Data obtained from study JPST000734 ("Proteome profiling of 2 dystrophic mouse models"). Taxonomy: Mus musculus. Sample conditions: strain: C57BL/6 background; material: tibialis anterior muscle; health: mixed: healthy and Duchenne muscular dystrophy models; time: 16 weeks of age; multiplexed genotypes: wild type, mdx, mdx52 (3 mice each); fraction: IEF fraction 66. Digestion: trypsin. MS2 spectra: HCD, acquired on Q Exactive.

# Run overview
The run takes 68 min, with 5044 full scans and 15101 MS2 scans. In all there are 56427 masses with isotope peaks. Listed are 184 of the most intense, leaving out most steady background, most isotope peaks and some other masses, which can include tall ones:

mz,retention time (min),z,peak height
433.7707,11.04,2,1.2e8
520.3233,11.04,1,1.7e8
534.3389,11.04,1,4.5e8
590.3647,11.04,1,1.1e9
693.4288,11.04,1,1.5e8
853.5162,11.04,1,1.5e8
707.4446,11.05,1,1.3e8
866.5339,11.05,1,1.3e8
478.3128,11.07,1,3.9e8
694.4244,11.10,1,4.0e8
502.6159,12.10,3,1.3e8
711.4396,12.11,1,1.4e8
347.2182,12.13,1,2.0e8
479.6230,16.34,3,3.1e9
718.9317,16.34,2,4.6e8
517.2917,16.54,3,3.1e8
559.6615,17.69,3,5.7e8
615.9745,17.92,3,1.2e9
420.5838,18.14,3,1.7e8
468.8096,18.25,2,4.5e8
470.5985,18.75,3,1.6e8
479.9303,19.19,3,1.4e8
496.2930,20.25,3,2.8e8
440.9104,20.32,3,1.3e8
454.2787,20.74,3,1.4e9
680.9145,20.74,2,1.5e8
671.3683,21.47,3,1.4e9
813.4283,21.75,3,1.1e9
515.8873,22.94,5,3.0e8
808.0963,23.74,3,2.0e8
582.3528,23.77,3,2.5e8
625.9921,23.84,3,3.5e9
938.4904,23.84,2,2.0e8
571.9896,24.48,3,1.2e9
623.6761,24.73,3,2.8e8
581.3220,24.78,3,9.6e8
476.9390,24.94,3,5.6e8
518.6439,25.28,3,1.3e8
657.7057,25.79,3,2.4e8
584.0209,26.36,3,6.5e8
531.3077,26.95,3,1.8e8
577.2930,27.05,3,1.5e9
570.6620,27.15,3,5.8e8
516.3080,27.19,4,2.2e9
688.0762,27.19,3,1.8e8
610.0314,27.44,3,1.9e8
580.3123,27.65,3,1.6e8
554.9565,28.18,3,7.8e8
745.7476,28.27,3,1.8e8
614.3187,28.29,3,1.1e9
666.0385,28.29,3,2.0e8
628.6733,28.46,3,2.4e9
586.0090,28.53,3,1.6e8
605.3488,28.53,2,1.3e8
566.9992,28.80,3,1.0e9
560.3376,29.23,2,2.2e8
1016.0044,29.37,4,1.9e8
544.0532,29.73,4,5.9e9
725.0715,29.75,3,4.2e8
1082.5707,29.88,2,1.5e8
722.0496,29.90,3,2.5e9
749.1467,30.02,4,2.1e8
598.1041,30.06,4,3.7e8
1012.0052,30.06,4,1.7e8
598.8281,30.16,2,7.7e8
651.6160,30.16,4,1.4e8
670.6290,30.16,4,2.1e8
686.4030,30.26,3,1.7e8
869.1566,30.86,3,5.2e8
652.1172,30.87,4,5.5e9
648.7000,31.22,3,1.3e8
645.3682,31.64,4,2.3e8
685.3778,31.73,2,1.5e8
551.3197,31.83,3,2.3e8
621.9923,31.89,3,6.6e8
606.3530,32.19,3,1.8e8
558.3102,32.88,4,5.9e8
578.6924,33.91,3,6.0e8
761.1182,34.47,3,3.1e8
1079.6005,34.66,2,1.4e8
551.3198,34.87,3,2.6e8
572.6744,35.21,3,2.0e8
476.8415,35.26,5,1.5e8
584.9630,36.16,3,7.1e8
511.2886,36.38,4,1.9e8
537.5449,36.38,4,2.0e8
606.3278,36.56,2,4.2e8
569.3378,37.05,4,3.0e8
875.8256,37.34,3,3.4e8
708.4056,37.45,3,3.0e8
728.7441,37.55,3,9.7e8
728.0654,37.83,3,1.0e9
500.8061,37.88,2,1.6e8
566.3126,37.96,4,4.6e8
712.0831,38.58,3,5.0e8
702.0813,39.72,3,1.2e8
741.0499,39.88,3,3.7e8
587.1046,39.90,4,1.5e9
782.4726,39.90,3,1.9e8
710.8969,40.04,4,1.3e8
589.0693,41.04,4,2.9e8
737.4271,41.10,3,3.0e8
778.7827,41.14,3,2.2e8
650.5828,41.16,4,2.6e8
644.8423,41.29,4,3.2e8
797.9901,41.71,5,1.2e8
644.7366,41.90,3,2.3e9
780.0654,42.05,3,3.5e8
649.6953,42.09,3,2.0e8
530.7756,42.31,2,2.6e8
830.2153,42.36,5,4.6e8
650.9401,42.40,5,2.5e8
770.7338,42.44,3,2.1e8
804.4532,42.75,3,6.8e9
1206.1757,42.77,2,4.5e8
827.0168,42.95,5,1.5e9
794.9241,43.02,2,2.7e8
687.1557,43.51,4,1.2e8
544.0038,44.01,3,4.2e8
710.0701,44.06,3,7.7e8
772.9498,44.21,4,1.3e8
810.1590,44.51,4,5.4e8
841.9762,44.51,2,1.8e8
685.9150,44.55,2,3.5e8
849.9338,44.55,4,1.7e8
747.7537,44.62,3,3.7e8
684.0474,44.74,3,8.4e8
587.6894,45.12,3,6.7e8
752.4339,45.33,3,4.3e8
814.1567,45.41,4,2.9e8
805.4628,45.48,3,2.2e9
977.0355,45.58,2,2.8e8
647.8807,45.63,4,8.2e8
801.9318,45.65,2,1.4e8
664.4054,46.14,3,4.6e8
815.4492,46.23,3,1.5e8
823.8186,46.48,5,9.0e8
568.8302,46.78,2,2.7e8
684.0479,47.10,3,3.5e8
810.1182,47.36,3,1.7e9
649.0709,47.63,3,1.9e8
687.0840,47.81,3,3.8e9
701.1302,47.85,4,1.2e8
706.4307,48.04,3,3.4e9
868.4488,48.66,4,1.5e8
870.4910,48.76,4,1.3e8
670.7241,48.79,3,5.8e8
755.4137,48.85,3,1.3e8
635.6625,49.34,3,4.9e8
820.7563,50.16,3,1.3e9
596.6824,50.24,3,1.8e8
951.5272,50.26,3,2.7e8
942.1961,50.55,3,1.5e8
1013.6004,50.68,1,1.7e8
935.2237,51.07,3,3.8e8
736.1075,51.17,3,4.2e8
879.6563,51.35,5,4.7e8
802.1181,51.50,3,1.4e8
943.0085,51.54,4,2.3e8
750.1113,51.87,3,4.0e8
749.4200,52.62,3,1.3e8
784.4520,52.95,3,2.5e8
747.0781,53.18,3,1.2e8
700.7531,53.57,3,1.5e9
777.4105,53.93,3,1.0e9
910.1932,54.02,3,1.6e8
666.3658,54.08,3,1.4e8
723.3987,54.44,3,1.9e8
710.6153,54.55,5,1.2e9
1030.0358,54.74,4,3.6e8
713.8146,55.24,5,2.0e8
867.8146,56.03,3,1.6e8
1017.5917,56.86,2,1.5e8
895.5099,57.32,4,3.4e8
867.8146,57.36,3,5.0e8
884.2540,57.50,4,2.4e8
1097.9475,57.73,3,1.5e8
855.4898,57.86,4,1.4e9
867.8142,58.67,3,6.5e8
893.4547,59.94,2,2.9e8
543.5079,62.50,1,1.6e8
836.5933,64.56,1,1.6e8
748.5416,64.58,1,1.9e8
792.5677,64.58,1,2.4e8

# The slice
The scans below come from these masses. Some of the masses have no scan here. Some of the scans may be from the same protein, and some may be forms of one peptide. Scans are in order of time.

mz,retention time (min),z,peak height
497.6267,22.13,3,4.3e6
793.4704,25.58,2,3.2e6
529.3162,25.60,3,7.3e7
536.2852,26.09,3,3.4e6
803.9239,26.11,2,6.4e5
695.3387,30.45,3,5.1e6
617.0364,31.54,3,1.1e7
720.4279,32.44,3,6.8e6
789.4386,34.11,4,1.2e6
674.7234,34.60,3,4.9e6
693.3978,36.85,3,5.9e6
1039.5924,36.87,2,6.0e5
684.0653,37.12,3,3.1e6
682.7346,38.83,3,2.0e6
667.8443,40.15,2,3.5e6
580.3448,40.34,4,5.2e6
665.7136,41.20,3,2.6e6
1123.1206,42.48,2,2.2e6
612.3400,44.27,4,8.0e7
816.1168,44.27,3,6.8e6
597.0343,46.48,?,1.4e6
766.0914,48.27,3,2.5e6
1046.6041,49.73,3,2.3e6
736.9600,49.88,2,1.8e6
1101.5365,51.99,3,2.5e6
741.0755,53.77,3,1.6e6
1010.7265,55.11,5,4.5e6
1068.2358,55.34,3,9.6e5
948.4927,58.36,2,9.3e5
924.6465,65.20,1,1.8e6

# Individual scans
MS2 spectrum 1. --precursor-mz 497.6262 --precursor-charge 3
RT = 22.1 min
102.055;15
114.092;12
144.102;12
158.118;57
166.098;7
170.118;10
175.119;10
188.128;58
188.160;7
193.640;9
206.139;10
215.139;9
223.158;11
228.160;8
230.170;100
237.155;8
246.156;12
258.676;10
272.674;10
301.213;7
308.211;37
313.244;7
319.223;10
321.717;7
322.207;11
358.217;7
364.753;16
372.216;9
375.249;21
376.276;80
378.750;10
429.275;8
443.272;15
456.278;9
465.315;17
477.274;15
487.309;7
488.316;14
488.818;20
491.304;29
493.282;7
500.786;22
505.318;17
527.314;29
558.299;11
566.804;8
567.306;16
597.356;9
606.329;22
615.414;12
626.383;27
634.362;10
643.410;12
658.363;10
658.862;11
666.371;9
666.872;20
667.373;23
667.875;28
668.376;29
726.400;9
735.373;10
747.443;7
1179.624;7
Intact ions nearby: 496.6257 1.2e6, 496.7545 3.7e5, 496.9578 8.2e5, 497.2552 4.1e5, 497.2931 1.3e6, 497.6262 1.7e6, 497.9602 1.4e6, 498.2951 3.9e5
Likeliest peptide: (+229.16)-RSAVLEDDK(+229.16) (confidence 99%)
Matched peaks: 102.055 imm E; 193.640 b1^2; 230.170 cleaved tag; 237.155 b2^2; 246.156 y2^2; 272.674 b3^2; 322.207 b4^2; 376.276 y1; 378.750 b5^2; 443.272 b6^2; 456.278 b2-NH3; 491.304 y2; 500.786 b7^2; 527.314 b3-NH3; 558.299 b8^2; 606.329 y3; 615.414 a4; 626.383 b4-NH3; 643.410 b4; 735.373 y4

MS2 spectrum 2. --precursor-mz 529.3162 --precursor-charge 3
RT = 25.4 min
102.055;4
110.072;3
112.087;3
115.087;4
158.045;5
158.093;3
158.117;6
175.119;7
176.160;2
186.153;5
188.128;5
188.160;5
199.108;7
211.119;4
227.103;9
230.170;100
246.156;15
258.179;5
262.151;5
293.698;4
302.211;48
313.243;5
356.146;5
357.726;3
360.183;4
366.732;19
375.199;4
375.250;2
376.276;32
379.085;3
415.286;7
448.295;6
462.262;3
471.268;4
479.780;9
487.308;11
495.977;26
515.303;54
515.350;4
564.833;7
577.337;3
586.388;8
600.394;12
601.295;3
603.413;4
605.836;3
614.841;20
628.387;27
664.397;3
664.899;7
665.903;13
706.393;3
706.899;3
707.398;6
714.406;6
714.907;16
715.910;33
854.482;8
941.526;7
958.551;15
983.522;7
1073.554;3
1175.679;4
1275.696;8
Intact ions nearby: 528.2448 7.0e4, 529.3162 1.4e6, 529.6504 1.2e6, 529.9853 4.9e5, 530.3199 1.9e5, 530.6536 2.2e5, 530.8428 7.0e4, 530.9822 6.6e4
Likeliest peptide: (+229.16)-GK(+100.02)LPEEARK(+229.16) (confidence 90%)
Matched peaks: 102.055 imm E; 112.087 imm R-NH3; 199.108 int. PE-CO; 227.103 int. PE; 230.170 cleaved tag; 258.179 y2-NH3^2; 293.698 y3-NH3^2; 302.211 y3^2; 356.146 int. PEE; 357.726 y4-H2O^2; 366.732 y4^2; 376.276 y1; 471.268 y6-NH3^2; 479.780 y6^2; 487.308 a2; 515.303 b2; 515.350 y2-NH3; 586.388 y3-NH3; 600.394 a3; 603.413 y3; 605.836 b8^2; 628.387 b3; 854.482 b5; 941.526 y6-NH3; 958.551 y6; 983.522 b6

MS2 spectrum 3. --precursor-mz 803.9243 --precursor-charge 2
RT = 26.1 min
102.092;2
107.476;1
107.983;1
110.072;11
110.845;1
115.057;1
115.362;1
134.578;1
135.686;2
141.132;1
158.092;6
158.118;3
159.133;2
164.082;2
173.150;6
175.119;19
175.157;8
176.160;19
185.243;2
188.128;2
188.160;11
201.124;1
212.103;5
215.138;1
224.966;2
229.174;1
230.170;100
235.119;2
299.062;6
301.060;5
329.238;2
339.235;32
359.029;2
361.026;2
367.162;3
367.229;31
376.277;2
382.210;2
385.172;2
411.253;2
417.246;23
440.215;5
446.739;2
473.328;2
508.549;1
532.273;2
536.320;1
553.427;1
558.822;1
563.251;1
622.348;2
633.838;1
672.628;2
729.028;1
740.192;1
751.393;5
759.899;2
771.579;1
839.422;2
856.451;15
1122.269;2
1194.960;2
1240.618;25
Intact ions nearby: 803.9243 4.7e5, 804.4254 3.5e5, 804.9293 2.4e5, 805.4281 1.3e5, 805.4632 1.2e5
Likeliest peptide: (+229.16)-HPASEPNLDLER (confidence 98%)
Matched peaks: 110.072 imm H; 158.092 y1-NH3; 175.119 y1; 212.103 int. PN; 230.170 cleaved tag; 339.235 a1; 367.229 b1; 385.172 int. PASE; 417.246 y3; 440.215 int. PNLD; 532.273 y4; 622.348 b4; 751.393 b5; 839.422 y7-NH3; 856.451 y7; 1240.618 y11

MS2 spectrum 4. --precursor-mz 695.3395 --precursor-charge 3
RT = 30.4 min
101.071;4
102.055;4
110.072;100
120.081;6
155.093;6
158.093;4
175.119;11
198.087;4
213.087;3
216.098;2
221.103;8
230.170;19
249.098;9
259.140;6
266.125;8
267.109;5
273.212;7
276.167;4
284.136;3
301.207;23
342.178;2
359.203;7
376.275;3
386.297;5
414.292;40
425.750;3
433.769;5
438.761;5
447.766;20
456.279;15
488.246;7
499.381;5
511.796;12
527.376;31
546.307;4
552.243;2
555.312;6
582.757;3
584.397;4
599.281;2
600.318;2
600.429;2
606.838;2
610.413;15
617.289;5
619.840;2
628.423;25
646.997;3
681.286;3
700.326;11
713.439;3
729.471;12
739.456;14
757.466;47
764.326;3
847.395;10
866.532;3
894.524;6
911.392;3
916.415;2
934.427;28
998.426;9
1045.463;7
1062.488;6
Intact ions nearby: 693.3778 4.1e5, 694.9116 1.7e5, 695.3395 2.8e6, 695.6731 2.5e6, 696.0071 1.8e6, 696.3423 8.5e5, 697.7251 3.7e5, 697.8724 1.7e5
Likeliest peptide: (+229.16)-ALITEHQSFM(+15.99)EEM(+15.99)TR (confidence 99%)
Matched peaks: 101.071 imm Q; 102.055 imm E; 110.072 imm H; 120.081 imm F; 158.093 y1-NH3; 175.119 y1; 198.087 int. QS-H2O; 216.098 int. QS; 230.170 cleaved tag; 249.098 int. EH-H2O; 259.140 y2-NH3; 266.125 int. HQ; 267.109 int. EH; 273.212 a1; 276.167 y2; 301.207 b1; 359.203 y3-CH4SO; 386.297 a2; 414.292 b2; 438.761 b6-H2O^2; 447.766 b6^2; 488.246 y4-CH4SO; 499.381 a3; 511.796 b7^2; 527.376 b3; 546.307 b8-H2O^2; 552.243 y4; 555.312 b8^2; 600.429 a4; 610.413 b4-H2O; 617.289 y5-CH4SO; 619.840 b9-H2O^2; 628.423 b4; 681.286 y5; 729.471 a5; 739.456 b5-H2O; 757.466 b5; 764.326 y6-CH4SO; 866.532 a6; 894.524 b6; 911.392 y7-CH4SO; 998.426 y8-CH4SO

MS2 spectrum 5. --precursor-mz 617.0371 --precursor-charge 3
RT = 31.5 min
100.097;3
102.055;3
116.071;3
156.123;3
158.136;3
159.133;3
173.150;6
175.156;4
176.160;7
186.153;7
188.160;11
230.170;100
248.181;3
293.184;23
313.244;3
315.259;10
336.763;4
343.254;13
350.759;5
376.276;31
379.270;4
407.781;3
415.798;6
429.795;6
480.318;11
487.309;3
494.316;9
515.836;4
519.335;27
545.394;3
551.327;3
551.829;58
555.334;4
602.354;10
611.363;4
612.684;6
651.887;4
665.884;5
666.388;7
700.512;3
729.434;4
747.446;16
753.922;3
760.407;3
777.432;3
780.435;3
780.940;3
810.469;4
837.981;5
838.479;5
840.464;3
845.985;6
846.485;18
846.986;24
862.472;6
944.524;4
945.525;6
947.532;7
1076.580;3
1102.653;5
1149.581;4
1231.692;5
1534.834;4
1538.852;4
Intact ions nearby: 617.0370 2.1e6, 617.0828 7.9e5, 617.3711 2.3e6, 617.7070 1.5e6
Likeliest peptide: (+229.16)-LK(+229.16)GTEDEVE(+14.02)K(+229.16) (confidence 90%)
Matched peaks: 102.055 imm E; 230.170 cleaved tag; 315.259 a1; 343.254 b1; 350.759 b2^2; 376.276 y1; 379.270 b3^2; 429.795 b4^2; 494.316 b5^2; 519.335 y2; 551.829 b6^2; 611.363 precursor-NH3^3; 665.884 b8^2; 666.388 b8^2 M+1; 700.512 b2; 729.434 y4-H2O; 747.446 y4; 753.922 y9^2; 862.472 y5; 1102.653 b6; 1149.581 y8; 1231.692 b7

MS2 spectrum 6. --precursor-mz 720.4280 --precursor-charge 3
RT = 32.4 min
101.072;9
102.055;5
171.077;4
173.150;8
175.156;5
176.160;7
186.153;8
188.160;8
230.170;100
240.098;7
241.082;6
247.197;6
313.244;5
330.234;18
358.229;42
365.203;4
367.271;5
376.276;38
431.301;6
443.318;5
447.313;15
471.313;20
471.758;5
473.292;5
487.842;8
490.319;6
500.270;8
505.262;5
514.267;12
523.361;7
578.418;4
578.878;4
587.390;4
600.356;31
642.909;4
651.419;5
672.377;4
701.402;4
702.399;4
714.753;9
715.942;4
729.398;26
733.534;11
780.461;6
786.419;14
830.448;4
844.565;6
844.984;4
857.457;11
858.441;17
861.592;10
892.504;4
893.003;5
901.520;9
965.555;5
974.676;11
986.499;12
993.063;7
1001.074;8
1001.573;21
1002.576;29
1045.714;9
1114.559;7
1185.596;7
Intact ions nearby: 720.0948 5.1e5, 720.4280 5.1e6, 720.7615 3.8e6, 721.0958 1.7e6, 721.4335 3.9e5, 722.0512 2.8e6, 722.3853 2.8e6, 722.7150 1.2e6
Likeliest peptide: (+229.16)-QLEEEQQALQK(+229.16)K(+229.16) (confidence 99%)
Matched peaks: 101.072 imm Q; 102.055 imm E; 230.170 cleaved tag; 330.234 a1; 358.229 b1; 367.271 y2^2; 376.276 y1; 431.301 y3^2; 443.318 a2; 471.313 b2; 487.842 y4^2; 523.361 y5^2; 578.878 y6-NH3^2; 587.390 y6^2; 600.356 b3; 642.909 y7-NH3^2; 651.419 y7^2; 701.402 a4; 714.753 precursor-NH3^3; 715.942 y8^2; 729.398 b4; 733.534 y2; 780.461 y9^2; 830.448 a5; 844.565 y3-NH3; 844.984 y10^2; 858.441 b5; 861.592 y3; 892.504 b11^2; 893.003 y11-NH3^2; 901.520 y11^2; 974.676 y4; 986.499 b6; 1045.714 y5; 1114.559 b7; 1185.596 b8

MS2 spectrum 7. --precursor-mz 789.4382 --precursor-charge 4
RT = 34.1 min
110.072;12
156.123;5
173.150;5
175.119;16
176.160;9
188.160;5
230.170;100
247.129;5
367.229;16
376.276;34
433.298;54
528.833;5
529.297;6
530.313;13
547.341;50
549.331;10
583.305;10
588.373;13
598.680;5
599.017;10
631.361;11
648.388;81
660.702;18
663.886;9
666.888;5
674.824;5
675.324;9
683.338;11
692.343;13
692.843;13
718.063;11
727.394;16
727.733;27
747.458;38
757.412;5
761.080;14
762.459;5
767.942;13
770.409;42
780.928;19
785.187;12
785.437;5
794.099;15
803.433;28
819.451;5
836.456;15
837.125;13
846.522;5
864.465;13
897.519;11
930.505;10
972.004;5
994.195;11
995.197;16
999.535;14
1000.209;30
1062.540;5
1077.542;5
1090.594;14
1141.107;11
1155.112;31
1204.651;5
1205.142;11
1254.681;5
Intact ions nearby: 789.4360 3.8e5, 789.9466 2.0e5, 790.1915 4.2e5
Likeliest peptide: (+229.16)-HSEGVK(+229.16)VEVVRDGEAEEVVTNGK(+229.16) (confidence 99%)
Matched peaks: 110.072 imm H; 230.170 cleaved tag; 367.229 b1; 376.276 y1; 433.298 y2; 530.313 y3-NH3; 547.341 y3; 583.305 b3; 598.680 b12^3; 631.361 y4-NH3; 648.388 y4; 660.702 b14^3; 727.394 b16^3; 727.733 b16^3 M+1; 747.458 y5; 770.409 b17^3; 785.187 precursor-NH3^4; 785.437 precursor-NH3^4 M+1; 803.433 b18^3; 836.456 b19^3; 846.522 y6; 897.519 b12^2; 972.004 y16-NH3^2; 1090.594 b16^2; 1155.112 b17^2; 1204.651 b18^2; 1205.142 b18^2 M+1

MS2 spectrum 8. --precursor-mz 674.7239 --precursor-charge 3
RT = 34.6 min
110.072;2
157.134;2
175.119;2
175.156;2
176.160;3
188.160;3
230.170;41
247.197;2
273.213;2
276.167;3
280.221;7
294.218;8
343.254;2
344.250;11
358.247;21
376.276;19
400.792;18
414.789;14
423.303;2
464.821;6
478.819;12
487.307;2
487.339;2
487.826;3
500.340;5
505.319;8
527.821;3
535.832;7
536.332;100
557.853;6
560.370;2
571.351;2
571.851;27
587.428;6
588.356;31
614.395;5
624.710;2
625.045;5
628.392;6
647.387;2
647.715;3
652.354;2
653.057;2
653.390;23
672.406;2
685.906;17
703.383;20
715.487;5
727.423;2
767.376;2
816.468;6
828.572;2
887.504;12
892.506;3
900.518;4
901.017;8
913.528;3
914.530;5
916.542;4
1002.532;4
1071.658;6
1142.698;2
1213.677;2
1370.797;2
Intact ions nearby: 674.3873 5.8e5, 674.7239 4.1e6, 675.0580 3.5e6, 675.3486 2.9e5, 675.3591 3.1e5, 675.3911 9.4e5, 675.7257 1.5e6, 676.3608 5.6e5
Likeliest peptide: (+229.16)-K(+229.16)QIQDAIDM(+15.99)EK(+229.16) (confidence 99%)
Matched peaks: 230.170 cleaved tag; 294.218 b1^2; 358.247 b2^2; 376.276 y1; 414.789 b3^2; 478.819 b4^2; 487.307 y2-H2O; 505.319 y2; 527.821 b5-NH3^2; 536.332 b5^2; 571.851 b6^2; 587.428 b1; 588.356 y3-CH4SO; 628.392 b7^2; 652.354 y3; 653.390 precursor-CH4SO^3; 685.906 b8^2; 703.383 y4-CH4SO; 715.487 b2; 767.376 y4; 816.468 y5-CH4SO; 828.572 b3; 887.504 y6-CH4SO; 1002.532 y7-CH4SO; 1071.658 b5; 1142.698 b6; 1370.797 b8

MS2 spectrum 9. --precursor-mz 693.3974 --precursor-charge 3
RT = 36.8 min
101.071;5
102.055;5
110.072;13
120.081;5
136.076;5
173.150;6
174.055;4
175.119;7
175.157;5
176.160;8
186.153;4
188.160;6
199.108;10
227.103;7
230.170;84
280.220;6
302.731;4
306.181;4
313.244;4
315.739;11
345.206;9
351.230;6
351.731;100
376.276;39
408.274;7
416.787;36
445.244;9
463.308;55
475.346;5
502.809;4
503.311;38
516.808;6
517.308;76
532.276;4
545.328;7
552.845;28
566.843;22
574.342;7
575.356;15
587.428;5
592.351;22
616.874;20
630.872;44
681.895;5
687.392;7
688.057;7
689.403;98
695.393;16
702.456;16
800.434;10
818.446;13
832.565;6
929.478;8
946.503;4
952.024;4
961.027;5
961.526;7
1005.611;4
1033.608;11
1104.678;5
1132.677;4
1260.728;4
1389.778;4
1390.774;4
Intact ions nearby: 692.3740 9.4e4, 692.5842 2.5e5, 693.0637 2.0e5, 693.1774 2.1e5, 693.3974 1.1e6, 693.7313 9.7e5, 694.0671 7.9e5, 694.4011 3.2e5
Likeliest peptide: (+229.16)-K(+229.16)DIW(+31.99)VQEPESK(+229.16) (confidence 90%)
Matched peaks: 101.071 imm Q; 102.055 imm E; 199.108 int. EP-CO; 227.103 int. EP; 230.170 cleaved tag; 345.206 y4^2; 351.731 b2^2; 376.276 y1; 408.274 b3^2; 463.308 y2; 517.308 b4^2; 566.843 b5^2; 574.342 y3-H2O; 587.428 b1; 592.351 y3; 630.872 b6^2; 687.392 precursor-H2O^3; 689.403 y4; 695.393 b7^2; 702.456 b2; 800.434 y5-H2O; 818.446 y5; 929.478 y6-NH3; 946.503 y6; 1005.611 a4; 1033.608 b4; 1104.678 a5; 1132.677 b5; 1260.728 b6; 1389.778 b7; 1390.774 b7 M+1

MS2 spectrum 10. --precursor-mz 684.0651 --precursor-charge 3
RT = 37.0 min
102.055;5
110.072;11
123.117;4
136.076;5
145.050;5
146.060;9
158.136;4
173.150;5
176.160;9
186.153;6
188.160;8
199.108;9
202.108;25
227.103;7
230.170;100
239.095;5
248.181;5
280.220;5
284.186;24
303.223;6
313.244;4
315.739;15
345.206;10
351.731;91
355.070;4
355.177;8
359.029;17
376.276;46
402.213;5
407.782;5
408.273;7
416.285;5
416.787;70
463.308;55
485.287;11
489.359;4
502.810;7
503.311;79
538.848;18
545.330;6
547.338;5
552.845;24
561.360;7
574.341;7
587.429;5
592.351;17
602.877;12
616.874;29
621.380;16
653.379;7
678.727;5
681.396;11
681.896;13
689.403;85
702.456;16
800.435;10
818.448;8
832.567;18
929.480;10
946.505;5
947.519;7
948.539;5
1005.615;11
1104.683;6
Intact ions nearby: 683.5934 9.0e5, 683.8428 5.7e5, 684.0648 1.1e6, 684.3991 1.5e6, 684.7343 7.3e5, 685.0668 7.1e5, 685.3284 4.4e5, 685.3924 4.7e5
Relative to scan 9, this peptide measures about 28.00 Da lighter. Shared peaks include that scan's b3^2, y1, y2, y3, y4, y4^2, y5 and y6. Moved by the same mass, divided by the ion's charge: scan 9's b4 to 1005.615, b4^2 to 503.311, b5 to 1104.683, b5^2 to 552.845, b6^2 to 616.874.
Likeliest peptide: (+229.16)-K(+229.16)DIW(+3.99)VQEPESK(+229.16) (confidence 90%)
Matched peaks: 102.055 imm E; 199.108 int. EP-CO; 227.103 int. EP; 230.170 cleaved tag; 345.206 y4^2; 351.731 b2^2; 376.276 y1; 408.273 b3^2; 463.308 y2; 503.311 b4^2; 552.845 b5^2; 574.341 y3-H2O; 587.429 b1; 592.351 y3; 616.874 b6^2; 681.396 b7^2; 681.896 b7^2 M+1; 689.403 y4; 702.456 b2; 800.435 y5-H2O; 818.448 y5; 929.480 y6-NH3; 946.505 y6; 1005.615 b4; 1104.683 b5

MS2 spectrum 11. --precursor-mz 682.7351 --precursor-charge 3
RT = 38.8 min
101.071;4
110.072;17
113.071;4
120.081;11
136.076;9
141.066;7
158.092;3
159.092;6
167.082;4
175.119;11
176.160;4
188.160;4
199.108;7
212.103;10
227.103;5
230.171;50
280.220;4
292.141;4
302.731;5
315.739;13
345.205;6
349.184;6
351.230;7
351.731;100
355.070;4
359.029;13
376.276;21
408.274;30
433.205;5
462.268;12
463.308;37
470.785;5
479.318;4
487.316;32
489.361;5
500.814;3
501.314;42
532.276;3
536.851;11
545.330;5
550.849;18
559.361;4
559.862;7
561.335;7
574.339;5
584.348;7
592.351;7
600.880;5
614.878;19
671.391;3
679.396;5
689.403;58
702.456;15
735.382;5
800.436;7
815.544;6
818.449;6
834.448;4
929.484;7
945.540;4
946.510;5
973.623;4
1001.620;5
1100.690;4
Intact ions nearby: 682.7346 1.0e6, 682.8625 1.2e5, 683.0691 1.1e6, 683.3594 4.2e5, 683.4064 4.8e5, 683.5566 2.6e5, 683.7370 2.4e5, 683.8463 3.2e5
Compared with scan 10, this peptide measures about 3.99 Da lighter. Recurring here: that scan's b3^2, y1, y2, y3, y4, y4^2, y5 and y6. Shifted by that mass, divided by the ion's charge: that scan's b4 to 1001.620, b4^2 to 501.314, b5 to 1100.690, b5^2 to 550.849, b6^2 to 614.878.
Likeliest peptide: (+229.16)-K(+229.16)DIWVQEPESK(+229.16) (confidence 99%)
Matched peaks: 101.071 imm Q; 159.092 imm W; 199.108 int. EP-CO; 227.103 int. EP; 230.171 cleaved tag; 345.205 y4^2; 351.731 b2^2; 376.276 y1; 408.274 b3^2; 463.308 y2; 501.314 b4^2; 550.849 b5^2; 574.339 y3-H2O; 592.351 y3; 614.878 b6^2; 671.391 y4-H2O; 679.396 b7^2; 689.403 y4; 702.456 b2; 800.436 y5-H2O; 815.544 b3; 818.449 y5; 929.484 y6-NH3; 946.510 y6; 973.623 a4; 1001.620 b4; 1100.690 b5

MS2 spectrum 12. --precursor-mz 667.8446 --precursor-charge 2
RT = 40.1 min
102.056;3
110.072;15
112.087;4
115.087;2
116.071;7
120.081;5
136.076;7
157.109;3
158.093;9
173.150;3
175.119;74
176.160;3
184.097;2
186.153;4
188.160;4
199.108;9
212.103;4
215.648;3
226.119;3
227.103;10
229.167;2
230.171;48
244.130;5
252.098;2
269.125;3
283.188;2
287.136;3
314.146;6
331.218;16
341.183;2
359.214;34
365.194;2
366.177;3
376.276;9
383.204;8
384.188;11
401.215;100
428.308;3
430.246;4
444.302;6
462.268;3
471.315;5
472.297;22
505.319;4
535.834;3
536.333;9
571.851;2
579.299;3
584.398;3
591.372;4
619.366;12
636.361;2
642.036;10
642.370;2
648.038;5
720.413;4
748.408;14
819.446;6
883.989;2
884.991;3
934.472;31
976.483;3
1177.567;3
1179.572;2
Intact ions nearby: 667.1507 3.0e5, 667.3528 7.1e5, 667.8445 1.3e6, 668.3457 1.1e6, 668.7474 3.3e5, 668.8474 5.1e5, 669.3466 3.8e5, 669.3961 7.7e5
Likeliest peptide: (+229.16)-ELFEADPER (confidence 99%)
Matched peaks: 102.056 imm E; 112.087 imm R-NH3; 120.081 imm F; 157.109 y1-H2O; 158.093 y1-NH3; 175.119 y1; 199.108 int. PE-CO; 227.103 int. PE; 230.171 cleaved tag; 287.136 y2-NH3; 331.218 a1; 359.214 b1; 383.204 y3-H2O; 384.188 y3-NH3; 401.215 y3; 444.302 a2; 472.297 b2; 591.372 a3; 619.366 b3; 720.413 a4; 748.408 b4; 819.446 b5; 934.472 b6; 976.483 y8

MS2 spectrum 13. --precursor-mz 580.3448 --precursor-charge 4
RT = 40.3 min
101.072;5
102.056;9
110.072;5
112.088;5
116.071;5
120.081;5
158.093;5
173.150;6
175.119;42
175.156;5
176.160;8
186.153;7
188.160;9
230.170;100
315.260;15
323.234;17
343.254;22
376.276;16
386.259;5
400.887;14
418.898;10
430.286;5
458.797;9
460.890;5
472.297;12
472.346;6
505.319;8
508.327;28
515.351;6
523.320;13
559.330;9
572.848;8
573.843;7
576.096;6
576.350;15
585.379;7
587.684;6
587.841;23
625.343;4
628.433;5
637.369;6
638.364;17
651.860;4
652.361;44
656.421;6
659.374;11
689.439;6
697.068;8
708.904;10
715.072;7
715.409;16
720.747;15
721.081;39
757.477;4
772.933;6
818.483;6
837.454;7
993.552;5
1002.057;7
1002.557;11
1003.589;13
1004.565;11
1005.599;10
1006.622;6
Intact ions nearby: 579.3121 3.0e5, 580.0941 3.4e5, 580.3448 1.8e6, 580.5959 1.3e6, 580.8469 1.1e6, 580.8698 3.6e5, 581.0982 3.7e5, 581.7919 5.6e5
Likeliest peptide: (+229.16)-LSEK(+229.16)EEEIQELK(+229.16)R (confidence 99%)
Matched peaks: 101.072 imm Q; 102.056 imm E; 112.088 imm R-NH3; 158.093 y1-NH3; 175.119 y1; 230.170 cleaved tag; 315.260 a1; 323.234 y3^2; 343.254 b1; 430.286 b2; 458.797 b4^2; 508.327 y6^2; 515.351 y2-NH3; 523.320 b5^2; 559.330 b3; 572.848 y7^2; 587.841 b6^2; 628.433 y3-NH3; 637.369 y8^2; 652.361 b7^2; 659.374 y12^3; 708.904 b8^2; 757.477 y4-NH3; 772.933 b9^2; 837.454 b10^2

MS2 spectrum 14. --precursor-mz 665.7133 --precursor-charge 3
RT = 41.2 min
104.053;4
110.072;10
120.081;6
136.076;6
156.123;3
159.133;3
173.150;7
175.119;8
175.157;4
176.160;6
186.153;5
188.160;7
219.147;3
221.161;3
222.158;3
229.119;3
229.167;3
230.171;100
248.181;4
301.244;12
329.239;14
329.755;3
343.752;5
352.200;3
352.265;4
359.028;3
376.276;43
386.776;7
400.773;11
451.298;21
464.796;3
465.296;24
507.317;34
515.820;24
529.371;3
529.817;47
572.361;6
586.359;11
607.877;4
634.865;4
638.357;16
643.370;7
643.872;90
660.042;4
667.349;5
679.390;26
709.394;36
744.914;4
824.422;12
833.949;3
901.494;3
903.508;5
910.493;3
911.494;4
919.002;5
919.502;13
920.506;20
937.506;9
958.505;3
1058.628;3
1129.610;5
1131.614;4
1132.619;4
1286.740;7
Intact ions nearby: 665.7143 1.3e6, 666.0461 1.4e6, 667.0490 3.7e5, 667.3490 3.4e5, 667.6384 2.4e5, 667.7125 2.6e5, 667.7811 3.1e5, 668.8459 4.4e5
Likeliest peptide: (+229.16)-VK(+229.16)NEELDAMMK(+229.16) (confidence 99%)
Matched peaks: 104.053 imm M; 229.119 int. LD; 230.171 cleaved tag; 301.244 a1; 329.239 b1; 343.752 b2^2; 376.276 y1; 400.773 b3^2; 465.296 b4^2; 507.317 y2; 529.817 b5^2; 586.359 b6^2; 634.865 b7-H2O^2; 638.357 y3; 643.872 b7^2; 660.042 precursor-NH3^3; 679.390 b8^2; 709.394 y4; 744.914 b9^2; 824.422 y5; 833.949 y10^2; 919.502 y6-H2O; 937.506 y6; 1058.628 b5; 1286.740 b7

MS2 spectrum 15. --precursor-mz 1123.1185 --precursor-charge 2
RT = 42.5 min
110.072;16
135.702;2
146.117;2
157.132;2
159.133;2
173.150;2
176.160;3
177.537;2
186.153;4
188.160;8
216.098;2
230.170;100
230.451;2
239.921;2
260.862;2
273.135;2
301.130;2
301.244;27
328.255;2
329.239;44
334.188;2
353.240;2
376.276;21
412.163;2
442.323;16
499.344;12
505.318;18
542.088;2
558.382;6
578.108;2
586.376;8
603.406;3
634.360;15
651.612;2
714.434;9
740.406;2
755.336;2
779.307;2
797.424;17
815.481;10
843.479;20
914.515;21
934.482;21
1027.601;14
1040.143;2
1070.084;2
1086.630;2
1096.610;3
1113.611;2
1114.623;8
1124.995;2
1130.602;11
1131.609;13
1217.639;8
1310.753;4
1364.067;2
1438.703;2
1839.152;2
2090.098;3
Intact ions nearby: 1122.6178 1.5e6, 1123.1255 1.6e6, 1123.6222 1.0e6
Likeliest peptide: (+229.16)-VLGSQEALSPVHYEEK(+229.16) selected as M+1 (confidence 99%)
Matched peaks: 110.072 imm H; 216.098 int. SQ; 230.170 cleaved tag; 273.135 int. HY-CO; 301.130 int. HY; 301.244 a1; 329.239 b1; 334.188 int. PVH; 376.276 y1; 442.323 b2; 499.344 b3; 505.318 y2; 558.382 a4; 586.376 b4; 634.360 y3; 714.434 b5; 755.336 int. PVHYEE; 797.424 y4; 815.481 a6; 843.479 b6; 914.515 b7; 934.482 y5; 1027.601 b8; 1086.630 a9; 1096.610 b9-H2O; 1113.611 precursor-H2O^2; 1114.623 b9; 1130.602 y7; 1131.609 y7 M+1; 1217.639 y8; 1310.753 b11

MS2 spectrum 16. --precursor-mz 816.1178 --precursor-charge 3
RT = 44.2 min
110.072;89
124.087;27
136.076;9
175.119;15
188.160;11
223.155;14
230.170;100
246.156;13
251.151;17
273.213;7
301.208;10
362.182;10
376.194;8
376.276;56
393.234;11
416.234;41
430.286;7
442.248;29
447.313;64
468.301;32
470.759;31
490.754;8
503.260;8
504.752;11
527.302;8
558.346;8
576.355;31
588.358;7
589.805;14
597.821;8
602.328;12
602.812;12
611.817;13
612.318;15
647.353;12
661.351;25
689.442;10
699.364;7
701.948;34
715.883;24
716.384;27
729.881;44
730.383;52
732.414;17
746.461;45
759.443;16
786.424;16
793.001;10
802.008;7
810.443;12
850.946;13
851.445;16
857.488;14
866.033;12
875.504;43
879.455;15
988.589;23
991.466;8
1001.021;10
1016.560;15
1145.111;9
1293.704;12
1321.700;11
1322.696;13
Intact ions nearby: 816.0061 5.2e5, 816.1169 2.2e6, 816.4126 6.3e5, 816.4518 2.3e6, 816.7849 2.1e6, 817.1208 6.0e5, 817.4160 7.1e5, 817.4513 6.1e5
Likeliest peptide: (+229.16)-ADSGRYELTVHLEGLEAK(+229.16) (confidence 99%)
Matched peaks: 110.072 imm H; 136.076 imm Y; 223.155 int. HL-CO; 230.170 cleaved tag; 251.151 int. HL; 273.213 a1; 301.208 b1; 376.276 y1; 416.234 b2; 430.286 y2-NH3; 447.313 y2; 504.752 b7^2; 558.346 y3-H2O; 576.355 y3; 602.812 b9-H2O^2; 611.817 b9^2; 612.318 b9^2 M+1; 661.351 b10^2; 689.442 y4; 699.364 b5-NH3; 716.384 b5; 729.881 b11^2; 730.383 b11^2 M+1; 746.461 y5; 786.424 b12^2; 810.443 precursor-NH3^3; 850.946 b13^2; 851.445 b13^2 M+1; 857.488 y6-H2O; 875.504 y6; 879.455 b6; 988.589 y7; 991.466 b7-NH3; 1293.704 a10; 1321.700 b10; 1322.696 b10 M+1

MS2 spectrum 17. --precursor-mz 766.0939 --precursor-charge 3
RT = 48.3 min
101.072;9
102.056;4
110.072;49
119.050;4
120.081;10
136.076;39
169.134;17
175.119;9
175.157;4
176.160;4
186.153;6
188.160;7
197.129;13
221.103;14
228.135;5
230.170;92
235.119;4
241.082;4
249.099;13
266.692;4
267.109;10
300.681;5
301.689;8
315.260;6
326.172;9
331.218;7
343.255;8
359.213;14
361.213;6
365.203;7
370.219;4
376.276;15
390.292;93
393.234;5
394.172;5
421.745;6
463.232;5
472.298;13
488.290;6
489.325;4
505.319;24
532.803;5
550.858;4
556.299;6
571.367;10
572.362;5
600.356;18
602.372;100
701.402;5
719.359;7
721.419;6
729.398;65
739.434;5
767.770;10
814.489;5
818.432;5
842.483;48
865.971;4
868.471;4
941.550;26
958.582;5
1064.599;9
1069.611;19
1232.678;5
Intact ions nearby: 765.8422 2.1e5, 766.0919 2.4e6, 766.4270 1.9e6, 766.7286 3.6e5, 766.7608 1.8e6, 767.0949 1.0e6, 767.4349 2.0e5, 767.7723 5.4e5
Likeliest peptide: unknown

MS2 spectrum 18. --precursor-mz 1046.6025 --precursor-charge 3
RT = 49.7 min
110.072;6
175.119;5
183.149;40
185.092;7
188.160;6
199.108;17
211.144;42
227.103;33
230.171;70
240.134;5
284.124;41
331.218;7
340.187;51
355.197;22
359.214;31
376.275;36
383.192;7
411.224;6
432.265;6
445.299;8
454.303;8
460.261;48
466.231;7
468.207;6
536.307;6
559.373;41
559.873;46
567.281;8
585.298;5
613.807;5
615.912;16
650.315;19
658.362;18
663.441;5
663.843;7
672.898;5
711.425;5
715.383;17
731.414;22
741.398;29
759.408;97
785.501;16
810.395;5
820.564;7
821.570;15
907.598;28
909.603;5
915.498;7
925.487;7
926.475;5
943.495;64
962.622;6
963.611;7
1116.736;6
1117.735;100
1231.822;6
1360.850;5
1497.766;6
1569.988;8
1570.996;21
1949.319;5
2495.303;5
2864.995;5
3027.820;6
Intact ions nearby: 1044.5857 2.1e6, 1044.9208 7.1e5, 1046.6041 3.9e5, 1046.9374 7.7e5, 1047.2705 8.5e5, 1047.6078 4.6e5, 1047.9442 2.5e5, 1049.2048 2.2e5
Likeliest peptide: (+229.16)-ETPTTPSPEGVTAAPLEIPISSK(+229.16)K(+229.16) (confidence 99%)
Matched peaks: 183.149 int. PL-CO; 185.092 int. PS; 199.108 int. TP; 211.144 int. PL; 227.103 int. PE; 230.171 cleaved tag; 240.134 int. AAP; 284.124 int. PEG; 331.218 a1; 340.187 int. PLE; 359.214 b1; 376.275 y1; 383.192 int. TPSP; 411.224 int. APLE; 432.265 a2; 445.299 y4-H2O^2; 454.303 y4^2; 460.261 b2; 468.207 int. PSPEG; 559.373 y6^2; 559.873 y6^2 M+1; 567.281 int. PSPEGV; 615.912 y7^2; 658.362 b4; 731.414 a5; 741.398 b5-H2O; 759.408 b5; 785.501 y10^2; 820.564 y3; 907.598 y4; 915.498 a7; 925.487 b7-H2O; 943.495 b7; 1117.735 y6; 1497.766 b13; 1569.988 y10

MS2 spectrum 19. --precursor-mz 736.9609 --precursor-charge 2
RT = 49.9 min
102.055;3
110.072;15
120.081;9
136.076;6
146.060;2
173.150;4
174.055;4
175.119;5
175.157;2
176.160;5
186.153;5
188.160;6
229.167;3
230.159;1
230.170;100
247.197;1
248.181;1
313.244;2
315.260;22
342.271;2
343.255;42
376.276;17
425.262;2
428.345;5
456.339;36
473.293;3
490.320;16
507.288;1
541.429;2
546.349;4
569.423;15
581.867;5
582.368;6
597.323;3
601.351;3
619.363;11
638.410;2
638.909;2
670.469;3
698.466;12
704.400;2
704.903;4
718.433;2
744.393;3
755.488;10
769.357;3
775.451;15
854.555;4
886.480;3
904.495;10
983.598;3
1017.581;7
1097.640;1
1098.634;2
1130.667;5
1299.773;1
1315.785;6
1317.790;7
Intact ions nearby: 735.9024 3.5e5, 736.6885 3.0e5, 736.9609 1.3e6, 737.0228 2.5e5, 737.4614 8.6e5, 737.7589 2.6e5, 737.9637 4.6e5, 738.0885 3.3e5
Likeliest peptide: (+229.16)-LLLEGVENK(+229.16) (confidence 99%)
Matched peaks: 102.055 imm E; 230.170 cleaved tag; 315.260 a1; 343.255 b1; 376.276 y1; 428.345 a2; 456.339 b2; 473.293 y2-NH3; 490.320 y2; 541.429 a3; 569.423 b3; 601.351 y3-H2O; 619.363 y3; 670.469 a4; 698.466 b4; 718.433 y4; 755.488 b5; 775.451 y5; 854.555 b6; 886.480 y6-H2O; 904.495 y6; 983.598 b7; 1017.581 y7; 1097.640 b8; 1130.667 y8

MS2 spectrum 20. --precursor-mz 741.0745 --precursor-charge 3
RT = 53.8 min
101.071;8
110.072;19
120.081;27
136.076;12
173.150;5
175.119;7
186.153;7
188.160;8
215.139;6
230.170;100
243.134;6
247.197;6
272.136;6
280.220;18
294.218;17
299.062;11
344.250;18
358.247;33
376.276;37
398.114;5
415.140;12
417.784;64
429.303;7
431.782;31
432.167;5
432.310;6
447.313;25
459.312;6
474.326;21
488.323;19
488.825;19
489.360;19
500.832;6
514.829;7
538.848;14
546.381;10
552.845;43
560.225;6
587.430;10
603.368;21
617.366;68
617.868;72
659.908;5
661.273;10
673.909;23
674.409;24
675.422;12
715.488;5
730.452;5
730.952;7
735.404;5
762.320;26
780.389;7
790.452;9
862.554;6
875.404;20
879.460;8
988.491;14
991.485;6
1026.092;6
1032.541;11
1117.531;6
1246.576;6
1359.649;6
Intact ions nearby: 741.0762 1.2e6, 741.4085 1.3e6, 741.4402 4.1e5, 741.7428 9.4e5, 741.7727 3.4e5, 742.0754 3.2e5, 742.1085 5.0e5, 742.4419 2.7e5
Likeliest peptide: (+229.16)-K(+229.16)QFLEELLTTQC(+57.02)D(-18.01)R (confidence 90%)
Matched peaks: 101.071 imm Q; 120.081 imm F; 175.119 y1; 230.170 cleaved tag; 272.136 y2; 294.218 b1^2; 358.247 b2^2; 415.140 y3-NH3; 431.782 b3^2; 432.167 y3; 488.323 b4^2; 488.825 b4^2 M+1; 552.845 b5^2; 560.225 y4; 587.430 b1; 617.366 b6^2; 617.868 b6^2 M+1; 661.273 y5; 673.909 b7^2; 674.409 b7^2 M+1; 715.488 b2; 730.452 b8^2; 730.952 b8^2 M+1; 735.404 precursor-NH3^3; 762.320 y6; 862.554 b3; 875.404 y7; 988.491 y8; 1117.531 y9; 1246.576 y10; 1359.649 y11

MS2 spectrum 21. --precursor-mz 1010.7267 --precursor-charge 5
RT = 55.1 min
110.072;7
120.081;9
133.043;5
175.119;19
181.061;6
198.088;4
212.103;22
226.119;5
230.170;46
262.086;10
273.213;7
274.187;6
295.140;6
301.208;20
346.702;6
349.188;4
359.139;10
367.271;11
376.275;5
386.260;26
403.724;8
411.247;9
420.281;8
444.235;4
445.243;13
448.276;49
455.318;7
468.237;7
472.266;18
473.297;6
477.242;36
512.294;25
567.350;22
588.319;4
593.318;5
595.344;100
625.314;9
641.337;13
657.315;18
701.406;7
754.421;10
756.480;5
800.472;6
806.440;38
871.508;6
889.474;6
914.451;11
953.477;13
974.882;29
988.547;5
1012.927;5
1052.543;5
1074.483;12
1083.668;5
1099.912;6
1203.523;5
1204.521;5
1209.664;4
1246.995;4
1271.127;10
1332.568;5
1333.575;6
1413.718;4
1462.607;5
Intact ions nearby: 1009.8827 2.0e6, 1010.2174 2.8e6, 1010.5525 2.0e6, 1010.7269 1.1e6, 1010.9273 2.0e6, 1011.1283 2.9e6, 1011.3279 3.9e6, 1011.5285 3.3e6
Likeliest peptide: (+229.16)-AFFPNM(+15.99)VNM(+15.99)IVLDK(+229.16)DLGIPK(+229.16)PFGPQVEEEC(+57.02)C(+57.02)LETHVR (confidence 99%)
Matched peaks: 110.072 imm H; 120.081 imm F; 133.043 imm C(cam); 175.119 y1; 212.103 int. PN; 226.119 int. PQ; 230.170 cleaved tag; 262.086 int. NM(+15.99); 273.213 a1; 274.187 y2; 301.208 b1; 359.139 int. PNM(+15.99); 411.247 y3; 420.281 a2; 448.276 b2; 455.318 int. PK(+229.16); 512.294 y4; 567.350 a3; 588.319 int. DK(+229.16)D; 595.344 b3; 641.337 y5; 701.406 int. LDK(+229.16)D; 754.421 y6; 806.440 b5; 889.474 b6-CH4SO; 914.451 y7; 953.477 b6; 988.547 b7-CH4SO; 1052.543 b7; 1074.483 y8; 1203.523 y9; 1204.521 y9 M+1; 1271.127 y19^2; 1332.568 y10; 1333.575 y10 M+1

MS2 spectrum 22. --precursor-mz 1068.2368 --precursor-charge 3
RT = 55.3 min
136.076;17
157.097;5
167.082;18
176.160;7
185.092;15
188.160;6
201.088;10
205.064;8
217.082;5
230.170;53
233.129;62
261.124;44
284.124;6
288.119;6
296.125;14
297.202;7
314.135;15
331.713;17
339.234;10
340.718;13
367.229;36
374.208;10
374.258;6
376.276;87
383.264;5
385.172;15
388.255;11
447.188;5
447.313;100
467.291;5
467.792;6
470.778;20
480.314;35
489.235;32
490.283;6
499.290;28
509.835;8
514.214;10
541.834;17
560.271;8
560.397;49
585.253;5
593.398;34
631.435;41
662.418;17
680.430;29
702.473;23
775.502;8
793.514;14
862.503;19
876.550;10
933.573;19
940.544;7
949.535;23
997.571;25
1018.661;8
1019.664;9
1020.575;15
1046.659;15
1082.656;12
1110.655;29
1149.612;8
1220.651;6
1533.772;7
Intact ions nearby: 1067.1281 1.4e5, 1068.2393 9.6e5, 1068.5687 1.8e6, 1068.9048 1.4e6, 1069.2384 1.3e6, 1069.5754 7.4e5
Likeliest peptide: (+229.16)-HLLSLM(+15.99)GIPYLDAPSEAEASC(+57.02)AALAK(+229.16) (confidence 99%)
Matched peaks: 136.076 imm Y; 157.097 int. PS-CO; 167.082 int. PS-H2O; 185.092 int. PS; 201.088 int. EA; 205.064 int. M(+15.99)G; 217.082 int. SE; 230.170 cleaved tag; 233.129 int. PY-CO; 261.124 int. PY; 284.124 int. DAP; 288.119 int. SEA; 296.125 int. PSE-H2O; 297.202 b3^2; 314.135 int. PSE; 331.713 b4-H2O^2; 339.234 a1; 340.718 b4^2; 367.229 b1; 374.208 int. IPY; 376.276 y1; 385.172 int. APSE; 388.255 b5-H2O^2; 447.313 y2; 470.778 b6^2; 480.314 b2; 489.235 int. PYLD; 490.283 b7-H2O^2; 499.290 b7^2; 514.214 int. PSEAE; 560.271 int. PYLDA; 560.397 y3; 585.253 int. PSEAEA; 593.398 b3; 631.435 y4; 662.418 b4-H2O; 680.430 b4; 702.473 y5; 775.502 b5-H2O; 793.514 b5; 862.503 y6; 876.550 b6-CH4SO; 933.573 b7-CH4SO; 940.544 b6; 949.535 y7; 997.571 b7; 1020.575 y8; 1046.659 b8-CH4SO; 1082.656 a8; 1110.655 b8; 1149.612 y9; 1220.651 y10; 1533.772 y13

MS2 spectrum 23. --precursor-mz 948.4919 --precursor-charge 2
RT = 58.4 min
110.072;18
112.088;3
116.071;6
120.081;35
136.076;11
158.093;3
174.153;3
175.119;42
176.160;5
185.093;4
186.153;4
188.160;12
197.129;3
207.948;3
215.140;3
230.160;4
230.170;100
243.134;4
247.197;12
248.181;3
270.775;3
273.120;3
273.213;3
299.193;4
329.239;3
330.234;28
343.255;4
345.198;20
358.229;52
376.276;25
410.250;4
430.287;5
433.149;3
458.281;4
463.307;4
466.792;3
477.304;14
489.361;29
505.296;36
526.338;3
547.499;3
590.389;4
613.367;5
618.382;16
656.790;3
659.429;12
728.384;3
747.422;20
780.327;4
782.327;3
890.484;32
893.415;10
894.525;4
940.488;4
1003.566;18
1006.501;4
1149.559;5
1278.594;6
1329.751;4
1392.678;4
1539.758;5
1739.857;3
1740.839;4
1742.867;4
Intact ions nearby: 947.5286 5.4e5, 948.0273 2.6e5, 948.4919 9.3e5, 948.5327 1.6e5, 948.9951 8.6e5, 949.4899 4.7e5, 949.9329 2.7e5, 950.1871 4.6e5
Likeliest peptide: (+229.16)-QFLEE(+14.02)LLTTQC(+57.02)DR (confidence 90%)
Matched peaks: 112.088 imm R-NH3; 120.081 imm F; 158.093 y1-NH3; 175.119 y1; 197.129 int. LT-H2O; 215.140 int. LT; 230.170 cleaved tag; 243.134 int. LE; 273.120 y2-NH3; 330.234 a1; 358.229 b1; 433.149 y3-NH3; 477.304 a2; 505.296 b2; 590.389 a3; 618.382 b3; 747.422 b4; 780.327 y6; 890.484 b5; 893.415 y7; 1003.566 b6; 1006.501 y8; 1149.559 y9; 1278.594 y10

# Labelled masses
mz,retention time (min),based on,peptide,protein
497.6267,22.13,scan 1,(+229.16)-RSAVLEDDK(+229.16),Acsl1
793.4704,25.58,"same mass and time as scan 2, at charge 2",(+229.16)-GK(+100.02)LPEEARK(+229.16),Gpi
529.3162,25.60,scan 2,(+229.16)-GK(+100.02)LPEEARK(+229.16),Gpi
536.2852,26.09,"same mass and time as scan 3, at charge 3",(+229.16)-HPASEPNLDLER,Macf1
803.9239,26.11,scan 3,(+229.16)-HPASEPNLDLER,Macf1
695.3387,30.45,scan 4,(+229.16)-ALITEHQSFM(+15.99)EEM(+15.99)TR,Macf1
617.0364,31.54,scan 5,(+229.16)-LK(+229.16)GTEDEVE(+14.02)K(+229.16),Tpm2
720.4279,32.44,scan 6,(+229.16)-QLEEEQQALQK(+229.16)K(+229.16),Tpm2
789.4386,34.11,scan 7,(+229.16)-HSEGVK(+229.16)VEVVRDGEAEEVVTNGK(+229.16),Padi2
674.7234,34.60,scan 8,(+229.16)-K(+229.16)QIQDAIDM(+15.99)EK(+229.16),Atp5pb
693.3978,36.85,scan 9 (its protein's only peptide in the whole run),(+229.16)-K(+229.16)DIW(+31.99)VQEPESK(+229.16),Maoa (rests on one peptide)
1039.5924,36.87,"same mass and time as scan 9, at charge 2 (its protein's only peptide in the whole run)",(+229.16)-K(+229.16)DIW(+31.99)VQEPESK(+229.16),Maoa (rests on one peptide)
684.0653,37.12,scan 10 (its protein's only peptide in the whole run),(+229.16)-K(+229.16)DIW(+3.99)VQEPESK(+229.16),Maoa (rests on one peptide)
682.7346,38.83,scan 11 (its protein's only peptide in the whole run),(+229.16)-K(+229.16)DIWVQEPESK(+229.16),Maoa (rests on one peptide)
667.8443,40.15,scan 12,(+229.16)-ELFEADPER,Gpi
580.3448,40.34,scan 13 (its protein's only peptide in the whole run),(+229.16)-LSEK(+229.16)EEEIQELK(+229.16)R,Prkg1 (rests on one peptide)
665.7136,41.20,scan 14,(+229.16)-VK(+229.16)NEELDAMMK(+229.16),Myl11
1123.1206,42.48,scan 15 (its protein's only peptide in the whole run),(+229.16)-VLGSQEALSPVHYEEK(+229.16) selected as M+1,Maoa (rests on one peptide)
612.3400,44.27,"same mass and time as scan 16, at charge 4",(+229.16)-ADSGRYELTVHLEGLEAK(+229.16),Mybph
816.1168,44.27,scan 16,(+229.16)-ADSGRYELTVHLEGLEAK(+229.16),Mybph
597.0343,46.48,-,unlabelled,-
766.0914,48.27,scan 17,unlabelled,-
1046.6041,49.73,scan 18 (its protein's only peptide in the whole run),(+229.16)-ETPTTPSPEGVTAAPLEIPISSK(+229.16)K(+229.16),Naca (rests on one peptide)
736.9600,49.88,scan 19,(+229.16)-LLLEGVENK(+229.16),Acsl1
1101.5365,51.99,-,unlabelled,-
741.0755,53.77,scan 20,(+229.16)-K(+229.16)QFLEELLTTQC(+57.02)D(-18.01)R,Myl11
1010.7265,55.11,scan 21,(+229.16)-AFFPNM(+15.99)VNM(+15.99)IVLDK(+229.16)DLGIPK(+229.16)PFGPQVEEEC(+57.02)C(+57.02)LETHVR,Padi2
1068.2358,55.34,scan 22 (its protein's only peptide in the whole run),(+229.16)-HLLSLM(+15.99)GIPYLDAPSEAEASC(+57.02)AALAK(+229.16),Fen1 (rests on one peptide)
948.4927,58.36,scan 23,(+229.16)-QFLEE(+14.02)LLTTQC(+57.02)DR,Myl11
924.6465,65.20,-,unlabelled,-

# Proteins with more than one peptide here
- Scans 1 and 19: 2 peptides of Long-chain-fatty-acid--CoA ligase 1 (Acsl1, P41216). These scans cover residues 73-81 and 209-217 of its 699 residues.
- Scans 2 and 12: 2 peptides of Glucose-6-phosphate isomerase (Gpi, P06745). These scans cover residues 28-36 and 439-447 of its 558 residues.
- Scans 3 and 4: 2 peptides of Microtubule-actin cross-linking factor 1, isoforms 1/2/3/4 (Macf1, Q9QXZ0). These scans cover residues 1233-1244 and 6874-6888 of its 7354 residues.
- Scans 5 and 6: 2 peptides of Tropomyosin beta chain (Tpm2, P58774). These scans cover residues 38-59 of its 284 residues.
- Scans 7 and 21: 2 peptides of Protein-arginine deiminase type-2 (Padi2, Q08642). These scans cover residues 52-74 and 591-627 of its 673 residues.
- Scans 9, 10, 11 and 15: 2 peptides of Amine oxidase [flavin-containing] A (Maoa, Q64133). These scans cover residues 380-395 and 469-479 of its 526 residues.
- Scans 14, 20 and 23: 3 peptides of Myosin regulatory light chain 11 (Myl11, P97457). These scans cover residues 62-72 and 117-130 of its 169 residues.